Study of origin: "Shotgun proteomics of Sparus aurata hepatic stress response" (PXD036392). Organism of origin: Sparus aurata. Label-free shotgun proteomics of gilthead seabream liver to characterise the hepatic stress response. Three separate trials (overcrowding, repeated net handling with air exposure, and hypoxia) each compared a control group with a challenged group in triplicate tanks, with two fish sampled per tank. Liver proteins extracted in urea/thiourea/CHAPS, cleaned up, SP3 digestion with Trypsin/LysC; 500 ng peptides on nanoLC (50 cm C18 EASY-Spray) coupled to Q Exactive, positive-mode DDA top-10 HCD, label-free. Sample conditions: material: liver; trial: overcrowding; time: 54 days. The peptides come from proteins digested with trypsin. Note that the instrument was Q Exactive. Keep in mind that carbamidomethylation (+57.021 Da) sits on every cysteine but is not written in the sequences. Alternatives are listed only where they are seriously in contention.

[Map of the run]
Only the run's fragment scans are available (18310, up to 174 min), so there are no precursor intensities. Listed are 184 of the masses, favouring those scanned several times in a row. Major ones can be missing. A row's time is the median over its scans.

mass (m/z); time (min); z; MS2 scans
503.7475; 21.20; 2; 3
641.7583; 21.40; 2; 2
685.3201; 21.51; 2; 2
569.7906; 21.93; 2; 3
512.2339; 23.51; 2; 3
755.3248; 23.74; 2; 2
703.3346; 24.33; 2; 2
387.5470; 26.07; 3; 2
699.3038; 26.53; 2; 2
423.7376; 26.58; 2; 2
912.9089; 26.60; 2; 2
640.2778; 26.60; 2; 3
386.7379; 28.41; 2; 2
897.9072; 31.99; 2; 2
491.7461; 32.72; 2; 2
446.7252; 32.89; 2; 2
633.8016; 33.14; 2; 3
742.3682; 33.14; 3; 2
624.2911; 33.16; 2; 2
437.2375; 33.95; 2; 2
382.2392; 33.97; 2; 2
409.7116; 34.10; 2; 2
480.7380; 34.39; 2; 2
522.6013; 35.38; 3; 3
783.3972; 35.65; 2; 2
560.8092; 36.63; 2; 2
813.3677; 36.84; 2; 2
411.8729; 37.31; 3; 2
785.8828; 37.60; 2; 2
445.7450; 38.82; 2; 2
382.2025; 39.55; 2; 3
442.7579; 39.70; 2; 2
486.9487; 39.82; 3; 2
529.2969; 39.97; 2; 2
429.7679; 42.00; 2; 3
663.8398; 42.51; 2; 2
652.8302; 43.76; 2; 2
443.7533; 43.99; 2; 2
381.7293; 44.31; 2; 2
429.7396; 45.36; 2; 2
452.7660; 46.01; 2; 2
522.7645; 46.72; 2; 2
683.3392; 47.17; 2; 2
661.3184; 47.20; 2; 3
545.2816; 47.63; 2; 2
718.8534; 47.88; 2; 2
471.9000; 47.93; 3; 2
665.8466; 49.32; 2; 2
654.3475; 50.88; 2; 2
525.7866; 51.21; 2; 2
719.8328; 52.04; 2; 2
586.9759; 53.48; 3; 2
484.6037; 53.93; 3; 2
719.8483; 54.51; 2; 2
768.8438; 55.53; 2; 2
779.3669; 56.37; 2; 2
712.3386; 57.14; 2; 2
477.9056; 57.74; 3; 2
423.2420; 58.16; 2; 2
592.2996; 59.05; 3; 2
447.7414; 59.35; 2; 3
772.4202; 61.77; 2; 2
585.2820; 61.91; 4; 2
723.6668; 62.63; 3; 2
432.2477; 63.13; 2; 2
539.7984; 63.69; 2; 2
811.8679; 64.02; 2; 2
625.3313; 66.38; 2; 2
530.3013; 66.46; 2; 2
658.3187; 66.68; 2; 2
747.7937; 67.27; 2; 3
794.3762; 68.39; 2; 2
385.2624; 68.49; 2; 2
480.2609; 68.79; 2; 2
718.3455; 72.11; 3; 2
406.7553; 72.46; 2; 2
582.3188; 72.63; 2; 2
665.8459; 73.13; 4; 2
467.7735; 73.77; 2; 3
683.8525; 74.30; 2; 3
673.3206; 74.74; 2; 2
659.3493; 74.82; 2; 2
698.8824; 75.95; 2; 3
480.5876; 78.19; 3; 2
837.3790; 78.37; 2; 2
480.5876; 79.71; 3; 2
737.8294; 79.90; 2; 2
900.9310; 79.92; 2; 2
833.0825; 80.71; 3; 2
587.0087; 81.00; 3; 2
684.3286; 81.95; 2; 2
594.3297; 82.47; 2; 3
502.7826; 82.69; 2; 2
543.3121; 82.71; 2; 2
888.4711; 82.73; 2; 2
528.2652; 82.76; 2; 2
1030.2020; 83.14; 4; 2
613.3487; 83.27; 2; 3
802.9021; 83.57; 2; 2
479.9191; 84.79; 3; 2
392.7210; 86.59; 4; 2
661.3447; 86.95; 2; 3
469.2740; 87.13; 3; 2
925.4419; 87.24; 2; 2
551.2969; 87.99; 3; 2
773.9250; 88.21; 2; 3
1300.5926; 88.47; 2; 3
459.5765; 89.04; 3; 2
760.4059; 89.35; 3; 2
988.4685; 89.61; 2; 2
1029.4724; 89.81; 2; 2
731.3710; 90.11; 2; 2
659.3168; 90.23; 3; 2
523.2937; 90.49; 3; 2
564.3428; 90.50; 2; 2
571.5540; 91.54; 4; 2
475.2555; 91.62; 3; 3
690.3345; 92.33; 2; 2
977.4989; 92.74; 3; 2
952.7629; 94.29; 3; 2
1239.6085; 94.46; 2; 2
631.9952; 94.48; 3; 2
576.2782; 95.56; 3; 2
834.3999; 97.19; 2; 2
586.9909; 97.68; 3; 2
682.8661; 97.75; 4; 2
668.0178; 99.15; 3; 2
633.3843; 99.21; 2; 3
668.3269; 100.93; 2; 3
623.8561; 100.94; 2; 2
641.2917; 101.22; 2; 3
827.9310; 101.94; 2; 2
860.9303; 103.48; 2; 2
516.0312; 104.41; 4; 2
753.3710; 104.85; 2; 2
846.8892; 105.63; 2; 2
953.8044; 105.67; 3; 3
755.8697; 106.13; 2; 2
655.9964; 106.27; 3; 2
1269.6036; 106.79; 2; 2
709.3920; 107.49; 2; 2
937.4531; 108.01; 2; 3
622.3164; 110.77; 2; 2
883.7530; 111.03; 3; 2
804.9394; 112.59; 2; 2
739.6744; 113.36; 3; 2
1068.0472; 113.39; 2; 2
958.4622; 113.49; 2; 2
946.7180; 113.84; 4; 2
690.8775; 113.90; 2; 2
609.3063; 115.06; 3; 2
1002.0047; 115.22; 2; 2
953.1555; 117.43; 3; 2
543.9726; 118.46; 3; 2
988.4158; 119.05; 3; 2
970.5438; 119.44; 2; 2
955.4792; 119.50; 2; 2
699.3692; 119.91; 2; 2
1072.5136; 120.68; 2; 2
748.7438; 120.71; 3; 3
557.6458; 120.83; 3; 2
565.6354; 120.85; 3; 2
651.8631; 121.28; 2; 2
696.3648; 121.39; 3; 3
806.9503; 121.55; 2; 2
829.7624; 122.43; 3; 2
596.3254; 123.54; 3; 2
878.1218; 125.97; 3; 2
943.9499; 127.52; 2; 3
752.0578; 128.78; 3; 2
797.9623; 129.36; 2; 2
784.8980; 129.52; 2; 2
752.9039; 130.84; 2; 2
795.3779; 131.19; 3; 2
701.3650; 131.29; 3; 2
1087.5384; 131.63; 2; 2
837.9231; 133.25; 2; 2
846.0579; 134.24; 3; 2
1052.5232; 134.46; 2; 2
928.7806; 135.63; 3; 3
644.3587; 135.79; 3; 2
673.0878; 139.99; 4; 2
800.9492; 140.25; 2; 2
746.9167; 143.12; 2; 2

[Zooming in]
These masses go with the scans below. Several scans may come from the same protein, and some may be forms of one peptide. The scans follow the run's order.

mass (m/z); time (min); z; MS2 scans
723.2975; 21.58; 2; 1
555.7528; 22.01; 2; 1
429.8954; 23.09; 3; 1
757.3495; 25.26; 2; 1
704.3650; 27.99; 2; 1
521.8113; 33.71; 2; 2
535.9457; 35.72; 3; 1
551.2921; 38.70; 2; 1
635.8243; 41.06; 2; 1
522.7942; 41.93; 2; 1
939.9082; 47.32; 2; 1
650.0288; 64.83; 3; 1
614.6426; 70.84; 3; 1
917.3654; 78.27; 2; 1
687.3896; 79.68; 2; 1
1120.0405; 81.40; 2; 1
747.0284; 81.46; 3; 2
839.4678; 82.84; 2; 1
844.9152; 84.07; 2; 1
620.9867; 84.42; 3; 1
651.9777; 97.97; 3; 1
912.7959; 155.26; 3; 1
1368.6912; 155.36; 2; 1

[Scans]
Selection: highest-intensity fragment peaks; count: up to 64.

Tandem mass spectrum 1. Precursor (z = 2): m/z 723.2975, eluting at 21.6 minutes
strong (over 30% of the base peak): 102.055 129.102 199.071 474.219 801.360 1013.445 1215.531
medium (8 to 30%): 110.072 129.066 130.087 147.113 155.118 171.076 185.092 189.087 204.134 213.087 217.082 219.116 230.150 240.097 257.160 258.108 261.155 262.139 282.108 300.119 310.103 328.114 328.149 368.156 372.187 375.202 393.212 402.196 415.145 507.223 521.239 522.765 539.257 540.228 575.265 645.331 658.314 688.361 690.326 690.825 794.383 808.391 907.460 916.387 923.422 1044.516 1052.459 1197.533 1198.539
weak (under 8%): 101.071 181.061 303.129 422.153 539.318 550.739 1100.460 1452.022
Matches:
- ESESPDPETPDDK: 0.99
Peak identities:
147.11 → y1
262.14 → y2
474.22 → y4
575.27 → y5
801.36 → y7
916.39 → y8
1013.45 → y9
507.22 → y9^2+
550.74 → y10^2+
217.08 → b2
129.10 → y1-18
130.09 → y1-17
199.07 → b2-18
328.11 → b3-18
415.15 → b4-18
102.06 → a1
189.09 → a2
282.11 → SPD-18 internal
300.12 → SPD internal
328.15 → PET internal
540.23 → PDPET internal

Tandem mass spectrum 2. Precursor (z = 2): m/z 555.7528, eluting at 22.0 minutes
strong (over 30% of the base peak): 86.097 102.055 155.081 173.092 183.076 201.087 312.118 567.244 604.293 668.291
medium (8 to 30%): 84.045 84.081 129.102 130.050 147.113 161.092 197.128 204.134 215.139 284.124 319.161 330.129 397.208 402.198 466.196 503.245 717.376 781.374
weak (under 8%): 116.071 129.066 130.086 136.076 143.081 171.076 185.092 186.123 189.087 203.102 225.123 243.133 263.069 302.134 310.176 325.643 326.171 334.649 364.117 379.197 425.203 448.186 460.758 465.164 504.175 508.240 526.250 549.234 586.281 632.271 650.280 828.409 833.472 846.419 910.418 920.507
Matches:
- EAEITTM(+15.99)DGK: 0.99
Peak identities:
147.11 → y1
204.13 → y2
319.16 → y3
466.20 → y4
567.24 → y5
284.12 → y5^2+
668.29 → y6
334.65 → y6^2+
781.37 → y7
910.42 → y8
201.09 → b2
330.13 → b3
129.10 → y1-18
130.09 → y1-17
186.12 → y2-18
402.20 → y4-64
448.19 → y4-18
503.25 → y5-64
549.23 → y5-18
604.29 → y6-64
650.28 → y6-18
325.64 → y6-18^2+
717.38 → y7-64
846.42 → y8-64
183.08 → b2-18
312.12 → b3-18
425.20 → b4-18
526.25 → b5-18
102.06 → a1
173.09 → a2
302.13 → a3
185.09 → TT-18 internal
197.13 → IT-18 internal
203.10 → TT internal
215.14 → IT internal
225.12 → EI-18 internal
243.13 → EI internal
263.07 → M(+15.99)D internal
364.12 → TM(+15.99)D internal
465.16 → TTM(+15.99)D internal
84.05 → immonium E-18
84.08 → immonium K-17
86.10 → immonium L/I

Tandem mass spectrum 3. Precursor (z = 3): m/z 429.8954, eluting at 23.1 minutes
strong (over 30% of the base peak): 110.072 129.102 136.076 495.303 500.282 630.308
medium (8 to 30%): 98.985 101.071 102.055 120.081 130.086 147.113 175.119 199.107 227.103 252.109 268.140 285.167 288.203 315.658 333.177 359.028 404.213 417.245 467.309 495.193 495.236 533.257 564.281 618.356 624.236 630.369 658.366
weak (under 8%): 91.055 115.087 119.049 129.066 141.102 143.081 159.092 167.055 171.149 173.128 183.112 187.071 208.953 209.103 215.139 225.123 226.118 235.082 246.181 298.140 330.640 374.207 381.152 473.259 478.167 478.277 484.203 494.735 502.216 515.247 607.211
Matches:
- QRPLYPEAGEK: 0.99
Peak identities:
147.11 → y1
333.18 → y3
404.21 → y4
533.26 → y5
630.31 → y6
315.66 → y6^2+
285.17 → b2
495.30 → b4
658.37 → b5
129.10 → y1-18
130.09 → y1-17
515.25 → y5-18
268.14 → b2-17
478.28 → b4-17
101.07 → a1
467.31 → a4
630.37 → a5
298.14 → PEA internal
374.21 → PLY internal
484.20 → PEAGE internal
102.06 → immonium E
136.08 → immonium Y

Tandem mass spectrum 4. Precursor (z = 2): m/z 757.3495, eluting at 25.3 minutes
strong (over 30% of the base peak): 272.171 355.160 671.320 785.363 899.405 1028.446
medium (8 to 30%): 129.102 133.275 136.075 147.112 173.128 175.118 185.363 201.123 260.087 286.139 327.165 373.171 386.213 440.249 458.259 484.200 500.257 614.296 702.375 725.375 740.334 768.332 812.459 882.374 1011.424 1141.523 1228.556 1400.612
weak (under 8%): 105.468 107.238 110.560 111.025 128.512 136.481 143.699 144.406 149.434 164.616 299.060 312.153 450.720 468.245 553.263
Matches:
- IGDSLENNGNNNPR: 0.99
Peak identities:
175.12 → y1
272.17 → y2
386.21 → y3
500.26 → y4
614.30 → y5
671.32 → y6
785.36 → y7
899.41 → y8
1028.45 → y9
1141.52 → y10
1228.56 → y11
1400.61 → y13
286.14 → b3
373.17 → b4
768.33 → y7-17
882.37 → y8-17
1011.42 → y9-17
355.16 → b4-18
468.25 → b5-18
173.13 → SL-28 internal
201.12 → SL internal
260.09 → GDS internal

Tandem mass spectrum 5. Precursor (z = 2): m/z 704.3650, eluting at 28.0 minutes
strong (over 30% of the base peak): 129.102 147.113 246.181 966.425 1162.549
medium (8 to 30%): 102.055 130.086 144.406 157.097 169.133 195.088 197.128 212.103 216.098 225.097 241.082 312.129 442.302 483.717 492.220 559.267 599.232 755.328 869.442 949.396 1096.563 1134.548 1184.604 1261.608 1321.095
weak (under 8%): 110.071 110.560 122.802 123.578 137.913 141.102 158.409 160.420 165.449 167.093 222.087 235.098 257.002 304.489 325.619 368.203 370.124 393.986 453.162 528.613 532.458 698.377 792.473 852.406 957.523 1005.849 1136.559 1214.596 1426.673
Matches:
- (-17.03)-QEETQRPNPVVK: 0.99
Peak identities:
147.11 → y1
246.18 → y2
442.30 → y4
241.08 → b2
370.12 → b3
599.23 → b5
755.33 → b6
966.43 → b8
483.72 → b8^2+
1162.55 → b10
1261.61 → b11
129.10 → y1-18
130.09 → y1-17
792.47 → y7-17
453.16 → b4-18
949.40 → b8-17
1134.55 → a10
169.13 → PV-28 internal
197.13 → PV internal
212.10 → PN internal
368.20 → RPN internal
102.06 → immonium E

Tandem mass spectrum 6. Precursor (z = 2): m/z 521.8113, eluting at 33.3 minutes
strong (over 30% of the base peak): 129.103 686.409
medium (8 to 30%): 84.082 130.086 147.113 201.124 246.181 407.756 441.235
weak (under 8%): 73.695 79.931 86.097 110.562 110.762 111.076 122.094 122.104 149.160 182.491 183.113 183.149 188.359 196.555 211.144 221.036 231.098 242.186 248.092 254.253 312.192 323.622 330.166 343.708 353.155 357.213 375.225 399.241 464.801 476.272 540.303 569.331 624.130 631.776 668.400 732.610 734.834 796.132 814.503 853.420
Matches:
- DIKPITEVK: 0.99
Peak identities:
147.11 → y1
246.18 → y2
375.23 → y3
476.27 → y4
686.41 → y6
343.71 → y6^2+
814.50 → y7
407.76 → y7^2+
357.21 → b3
668.40 → b6
129.10 → y1-18
130.09 → y1-17
399.24 → y7-17^2+
201.12 → a2
312.19 → PIT internal
330.17 → TEV internal
441.24 → PITE internal
540.30 → PITEV internal
84.08 → immonium K-17
86.10 → immonium L/I

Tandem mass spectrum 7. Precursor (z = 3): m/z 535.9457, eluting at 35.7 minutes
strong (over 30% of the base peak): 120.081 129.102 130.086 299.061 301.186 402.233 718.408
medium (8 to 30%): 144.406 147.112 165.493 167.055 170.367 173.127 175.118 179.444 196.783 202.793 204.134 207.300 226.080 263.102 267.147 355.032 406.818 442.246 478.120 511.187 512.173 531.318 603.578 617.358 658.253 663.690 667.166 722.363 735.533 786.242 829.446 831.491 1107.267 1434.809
Matches:
- QNGNDFVITSKTPGK: 0.99
Peak identities:
147.11 → y1
204.13 → y2
301.19 → y3
402.23 → y4
617.36 → y6
718.41 → y7
831.49 → y8
129.10 → y1-18
130.09 → y1-17
226.08 → b2-17
511.19 → b5-18
512.17 → b5-17
658.25 → b6-18
263.10 → DF internal
120.08 → immonium F

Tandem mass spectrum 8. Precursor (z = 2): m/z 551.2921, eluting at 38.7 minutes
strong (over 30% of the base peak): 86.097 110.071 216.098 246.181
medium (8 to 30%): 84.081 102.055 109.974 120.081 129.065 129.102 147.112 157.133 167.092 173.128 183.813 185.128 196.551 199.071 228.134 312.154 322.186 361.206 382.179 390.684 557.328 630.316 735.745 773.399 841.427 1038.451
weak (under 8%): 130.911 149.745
Matches:
- TNLSEPVDVK: 0.99
Peak identities:
147.11 → y1
246.18 → y2
361.21 → y3
557.33 → y5
773.40 → y7
216.10 → b2
129.10 → y1-18
199.07 → b2-17
312.15 → b3-17
228.13 → NL internal
84.08 → immonium K-17
86.10 → immonium L/I
102.06 → immonium E

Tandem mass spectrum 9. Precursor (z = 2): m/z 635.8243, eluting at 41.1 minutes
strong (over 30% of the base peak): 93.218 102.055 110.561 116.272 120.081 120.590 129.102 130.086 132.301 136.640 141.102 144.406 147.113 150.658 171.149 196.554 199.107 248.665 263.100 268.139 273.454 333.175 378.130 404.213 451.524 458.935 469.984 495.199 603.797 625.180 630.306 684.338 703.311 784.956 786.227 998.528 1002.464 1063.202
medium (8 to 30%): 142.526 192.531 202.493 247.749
Against scan 3, the neutral mass is about 17.03 Da lighter. Shared peaks include that scan's y1, y3, y4 and y6. Moved by the same mass: that scan's b2 to 268.14.
Matches:
- (-17.03)-QRPLYPEAGEK: 0.99
Peak identities:
147.11 → y1
333.18 → y3
404.21 → y4
630.31 → y6
268.14 → b2
129.10 → y1-18
130.09 → y1-17
102.06 → immonium E

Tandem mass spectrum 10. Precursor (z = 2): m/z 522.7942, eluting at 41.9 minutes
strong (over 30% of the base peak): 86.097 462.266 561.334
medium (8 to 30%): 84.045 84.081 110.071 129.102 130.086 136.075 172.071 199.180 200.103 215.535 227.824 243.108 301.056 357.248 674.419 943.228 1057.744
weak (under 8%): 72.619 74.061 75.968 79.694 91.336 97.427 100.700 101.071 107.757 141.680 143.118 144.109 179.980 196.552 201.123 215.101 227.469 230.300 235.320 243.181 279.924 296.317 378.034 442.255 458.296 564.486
Matches:
- GNAQIVSLSR: 0.99
Peak identities:
462.27 → y4
561.33 → y5
674.42 → y6
172.07 → b2
243.11 → b3
84.05 → immonium Q-17
86.10 → immonium L/I
101.07 → immonium Q

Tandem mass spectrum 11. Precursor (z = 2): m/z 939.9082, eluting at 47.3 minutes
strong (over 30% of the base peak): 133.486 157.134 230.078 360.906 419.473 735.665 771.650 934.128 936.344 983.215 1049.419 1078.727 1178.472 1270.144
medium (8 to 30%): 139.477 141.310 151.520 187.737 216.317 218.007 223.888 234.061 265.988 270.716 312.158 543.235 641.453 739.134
Matches:
- LASTDNVEIADDDDEEK: 0.60
Peak identities:
936.34 → y8
1049.42 → y9
1178.47 → y10
157.13 → a2

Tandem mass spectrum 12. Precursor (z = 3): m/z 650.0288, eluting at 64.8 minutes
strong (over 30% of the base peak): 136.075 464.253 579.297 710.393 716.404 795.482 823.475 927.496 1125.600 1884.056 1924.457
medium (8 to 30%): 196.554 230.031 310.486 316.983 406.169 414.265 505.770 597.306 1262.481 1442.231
Matches:
- NRQPTIIPTPNSNVAIGR: 0.90
Peak identities:
716.40 → y7
927.50 → y9
464.25 → y9^2+
1125.60 → y11
597.31 → b5
710.39 → b6
823.48 → b7
505.77 → y10-18^2+
579.30 → b5-18
795.48 → a7

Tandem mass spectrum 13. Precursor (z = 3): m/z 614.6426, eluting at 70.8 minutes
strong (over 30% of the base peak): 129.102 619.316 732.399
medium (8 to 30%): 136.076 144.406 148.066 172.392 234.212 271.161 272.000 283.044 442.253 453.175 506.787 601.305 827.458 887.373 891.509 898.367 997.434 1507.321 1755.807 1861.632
Matches:
- EHGEPNSFVILGTTANR: 0.90
Peak identities:
619.32 → y6
732.40 → y7
453.18 → b4
898.37 → b8
997.43 → b9
601.31 → y6-18

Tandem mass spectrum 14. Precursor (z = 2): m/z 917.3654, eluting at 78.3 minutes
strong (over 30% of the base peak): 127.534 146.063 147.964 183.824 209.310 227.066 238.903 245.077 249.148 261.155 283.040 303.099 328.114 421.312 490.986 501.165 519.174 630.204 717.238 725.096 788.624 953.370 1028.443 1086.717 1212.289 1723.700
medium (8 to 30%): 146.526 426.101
Matches:
- (+42.01)-MEDTESAGGNFDGGYNK: 0.90
Peak identities:
261.16 → y2
1028.44 → y10
303.10 → b2
519.17 → b4
501.17 → b4-18
630.20 → b5-18
717.24 → b6-18
146.06 → a1

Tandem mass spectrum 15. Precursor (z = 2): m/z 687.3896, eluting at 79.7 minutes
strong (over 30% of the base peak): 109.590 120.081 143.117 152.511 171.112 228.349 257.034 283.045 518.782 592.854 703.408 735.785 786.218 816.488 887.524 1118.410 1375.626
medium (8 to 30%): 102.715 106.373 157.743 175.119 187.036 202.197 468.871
Matches:
- AVSTQALSSAGLLR: 0.90
Peak identities:
175.12 → y1
703.41 → y7
816.49 → y8
887.52 → y9
171.11 → b2
143.12 → a2

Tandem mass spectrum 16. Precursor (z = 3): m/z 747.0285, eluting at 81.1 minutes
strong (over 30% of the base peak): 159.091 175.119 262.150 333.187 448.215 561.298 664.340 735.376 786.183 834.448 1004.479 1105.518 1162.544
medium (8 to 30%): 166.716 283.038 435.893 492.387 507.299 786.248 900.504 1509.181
Matches:
- LGEHNIAVNEGTEQWIDASR: 0.99
Peak identities:
175.12 → y1
262.15 → y2
333.19 → y3
448.22 → y4
561.30 → y5
1004.48 → y8
1105.52 → y9
1162.54 → y10
664.34 → b6
735.38 → b7
834.45 → b8
159.09 → immonium W

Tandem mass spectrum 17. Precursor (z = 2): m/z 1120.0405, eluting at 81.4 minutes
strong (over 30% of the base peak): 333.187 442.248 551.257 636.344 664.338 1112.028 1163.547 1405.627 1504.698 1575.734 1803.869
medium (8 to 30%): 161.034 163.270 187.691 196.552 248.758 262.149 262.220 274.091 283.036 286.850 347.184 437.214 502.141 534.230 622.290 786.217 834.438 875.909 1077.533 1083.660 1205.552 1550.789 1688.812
Same neutral mass as scan 16, in a different charge state and at about the same time. Shared peaks include that scan's b6, b8, y2 and y3.
Matches:
- LGEHNIAVNEGTEQWIDASR: 0.90
Peak identities:
262.15 → y2
333.19 → y3
1405.63 → y12
1504.70 → y13
1575.73 → y14
1688.81 → y15
437.21 → b4
551.26 → b5
664.34 → b6
834.44 → b8
1077.53 → b10
534.23 → b5-17
636.34 → a6

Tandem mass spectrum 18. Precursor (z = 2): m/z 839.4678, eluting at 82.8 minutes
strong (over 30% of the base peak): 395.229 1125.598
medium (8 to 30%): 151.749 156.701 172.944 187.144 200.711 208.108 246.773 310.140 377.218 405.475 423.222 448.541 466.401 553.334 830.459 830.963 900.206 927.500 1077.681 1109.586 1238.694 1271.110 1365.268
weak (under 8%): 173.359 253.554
Compared with scan 12, the neutral mass is about 270.14 Da lighter. The peaks in common include that scan's y9 and y11. Moved by the same mass: that scan's b7 to 553.33 (b5 here).
Matches:
- QPTIIPTPNSNVAIGR: 0.90
Peak identities:
927.50 → y9
1125.60 → y11
1238.69 → y12
553.33 → b5
208.11 → b2-18
310.14 → b3-17
423.22 → b4-17
830.96 → parent-17^2+

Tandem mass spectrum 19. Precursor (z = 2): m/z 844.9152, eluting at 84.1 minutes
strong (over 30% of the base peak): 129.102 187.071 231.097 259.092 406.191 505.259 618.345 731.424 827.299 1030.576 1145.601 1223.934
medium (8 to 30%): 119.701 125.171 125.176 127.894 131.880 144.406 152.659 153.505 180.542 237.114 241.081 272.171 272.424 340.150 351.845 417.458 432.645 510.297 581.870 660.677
Matches:
- EEVGEDGEIILVSGDK: 0.90
Peak identities:
406.19 → y4
505.26 → y5
618.35 → y6
731.42 → y7
1030.58 → y10
1145.60 → y11
259.09 → b2
129.10 → y1-18
241.08 → b2-18
340.15 → b3-18
827.30 → b8-18
231.10 → a2
187.07 → GE internal

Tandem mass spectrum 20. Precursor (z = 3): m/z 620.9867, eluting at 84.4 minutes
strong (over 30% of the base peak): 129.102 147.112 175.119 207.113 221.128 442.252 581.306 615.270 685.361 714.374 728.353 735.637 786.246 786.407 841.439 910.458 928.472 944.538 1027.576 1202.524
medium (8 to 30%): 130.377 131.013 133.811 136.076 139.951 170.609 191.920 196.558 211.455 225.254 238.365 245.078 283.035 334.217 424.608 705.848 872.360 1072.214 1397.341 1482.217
Matches:
- DERVDLLSFTGSTHVGK: 0.99
Peak identities:
147.11 → y1
685.36 → y7
786.41 → y8
245.08 → b2
615.27 → b5
728.35 → b6
841.44 → b7
928.47 → b8
129.10 → y1-18
910.46 → b8-18

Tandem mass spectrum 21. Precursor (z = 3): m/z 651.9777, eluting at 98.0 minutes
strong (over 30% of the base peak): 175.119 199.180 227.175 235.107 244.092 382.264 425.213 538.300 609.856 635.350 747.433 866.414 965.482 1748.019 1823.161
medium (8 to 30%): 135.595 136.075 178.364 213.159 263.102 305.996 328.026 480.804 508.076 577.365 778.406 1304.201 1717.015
Matches:
- LISQEDFGADENPLYSR: 0.90
Peak identities:
175.12 → y1
425.21 → y3
538.30 → y4
635.35 → y5
227.18 → b2
199.18 → a2
244.09 → GAD internal
136.08 → immonium Y

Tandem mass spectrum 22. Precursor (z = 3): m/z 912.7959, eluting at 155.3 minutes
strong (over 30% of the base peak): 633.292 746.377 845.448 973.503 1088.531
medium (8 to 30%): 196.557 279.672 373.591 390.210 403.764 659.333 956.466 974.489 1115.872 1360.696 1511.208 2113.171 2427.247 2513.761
Matches:
- DAPITYEALVGLEYLDQVLNESQR: 0.90
Peak identities:
390.21 → y3
633.29 → y5
746.38 → y6
845.45 → y7
973.50 → y8
1088.53 → y9
974.49 → b9
956.47 → b9-18

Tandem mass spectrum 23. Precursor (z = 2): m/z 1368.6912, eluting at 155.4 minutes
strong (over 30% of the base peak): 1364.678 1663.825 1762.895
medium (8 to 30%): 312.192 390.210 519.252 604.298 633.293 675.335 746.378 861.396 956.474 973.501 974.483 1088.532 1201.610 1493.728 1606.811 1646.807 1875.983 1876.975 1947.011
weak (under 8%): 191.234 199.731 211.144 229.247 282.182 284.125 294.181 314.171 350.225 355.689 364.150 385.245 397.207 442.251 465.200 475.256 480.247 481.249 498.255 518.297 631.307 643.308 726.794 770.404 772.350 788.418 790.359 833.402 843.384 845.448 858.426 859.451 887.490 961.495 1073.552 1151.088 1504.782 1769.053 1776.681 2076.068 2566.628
Same neutral mass as scan 22, at another charge and at about the same time. Shared peaks include scan 22's b9, y3, y5, y6, y7, y8 and y9.
Matches:
- DAPITYEALVGLEYLDQVLNESQR: 0.99
Peak identities:
390.21 → y3
519.25 → y4
633.29 → y5
746.38 → y6
845.45 → y7
973.50 → y8
1088.53 → y9
1201.61 → y10
1364.68 → y11
1493.73 → y12
1606.81 → y13
1663.83 → y14
1762.90 → y15
1875.98 → y16
1947.01 → y17
2076.07 → y18
284.13 → b3
397.21 → b4
498.26 → b5
790.36 → b7
861.40 → b8
974.48 → b9
1073.55 → b10
1646.81 → y14-17
480.25 → b5-18
643.31 → b6-18
772.35 → b7-18
843.38 → b8-18
956.47 → b9-18
833.40 → a8
211.14 → PI internal
282.18 → API internal
294.18 → PIT-18 internal
312.19 → PIT internal
314.17 → EAL internal
364.15 → YEA internal
465.20 → TYEA internal
475.26 → PITY internal
604.30 → PITYE internal
675.34 → PITYEA internal
1876.98 → y16 13C

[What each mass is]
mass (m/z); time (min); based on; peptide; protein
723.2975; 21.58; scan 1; ESESPDPETPDDK; sarnp
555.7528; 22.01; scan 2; EAEITTM(+15.99)DGK; Fatty acid-binding protein, liver-type (Q4QY75)
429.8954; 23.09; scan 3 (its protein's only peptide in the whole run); QRPLYPEAGEK; cdc42l (rests on one peptide)
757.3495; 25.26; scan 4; IGDSLENNGNNNPR; F-lectin (A0A190KRF1)
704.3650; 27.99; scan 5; (-17.03)-QEETQRPNPVVK; EHD3
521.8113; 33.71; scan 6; DIKPITEVK; Fatty acid-binding protein, liver-type (Q4QY75)
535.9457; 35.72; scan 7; QNGNDFVITSKTPGK; Fatty acid-binding protein, liver-type (Q4QY75)
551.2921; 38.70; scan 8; TNLSEPVDVK; unspecific monooxygenase (A0A671WL06)
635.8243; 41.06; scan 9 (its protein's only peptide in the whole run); (-17.03)-QRPLYPEAGEK; cdc42l (rests on one peptide)
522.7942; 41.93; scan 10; GNAQIVSLSR; Metalloendopeptidase (A0A671UL10)
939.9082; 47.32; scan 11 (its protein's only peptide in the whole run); LASTDNVEIADDDDEEK (uncertain); CC2D1B, if the peptide is right (rests on one peptide)
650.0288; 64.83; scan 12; NRQPTIIPTPNSNVAIGR; Metalloendopeptidase (A0A671UL10)
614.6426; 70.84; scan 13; EHGEPNSFVILGTTANR; GMPPA
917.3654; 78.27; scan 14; (+42.01)-MEDTESAGGNFDGGYNK; C-type lectin domain family 4 member M-like (A0A671U7I0)
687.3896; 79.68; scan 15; AVSTQALSSAGLLR; SNX2
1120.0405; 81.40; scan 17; LGEHNIAVNEGTEQWIDASR; trypsin (A0A671W1D8)
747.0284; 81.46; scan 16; LGEHNIAVNEGTEQWIDASR; trypsin (A0A671W1D8)
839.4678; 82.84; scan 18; QPTIIPTPNSNVAIGR; Metalloendopeptidase (A0A671UL10)
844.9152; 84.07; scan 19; EEVGEDGEIILVSGDK; CDV3
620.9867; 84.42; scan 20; DERVDLLSFTGSTHVGK; ALDH7A1
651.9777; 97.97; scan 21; LISQEDFGADENPLYSR; C-type lectin domain family 4 member M-like (A0A671U7I0)
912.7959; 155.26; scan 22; DAPITYEALVGLEYLDQVLNESQR; unspecific monooxygenase (A0A671WL06)
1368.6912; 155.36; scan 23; DAPITYEALVGLEYLDQVLNESQR; unspecific monooxygenase (A0A671WL06)

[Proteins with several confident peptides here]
- Scans 2, 6 and 7: 3 peptides of Fatty acid-binding protein, liver-type (Q4QY75). These scans cover residues 34-57 and 68-77 of its 126 residues.
- Scans 8, 22 and 23: 2 peptides of unspecific monooxygenase (LOC115596228, A0A671WL06). These scans cover residues 159-168 and 340-363 of its 495 residues.
- Scans 10, 12 and 18: 3 peptides of Metalloendopeptidase (LOC115580129, A0A671UL10). These scans cover residues 153-162 and 237-254 of its 319 residues.
- Scans 14 and 21: 2 peptides of C-type lectin domain family 4 member M-like (LOC115566269, A0A671U7I0). These scans cover residues 1-34 of its 312 residues.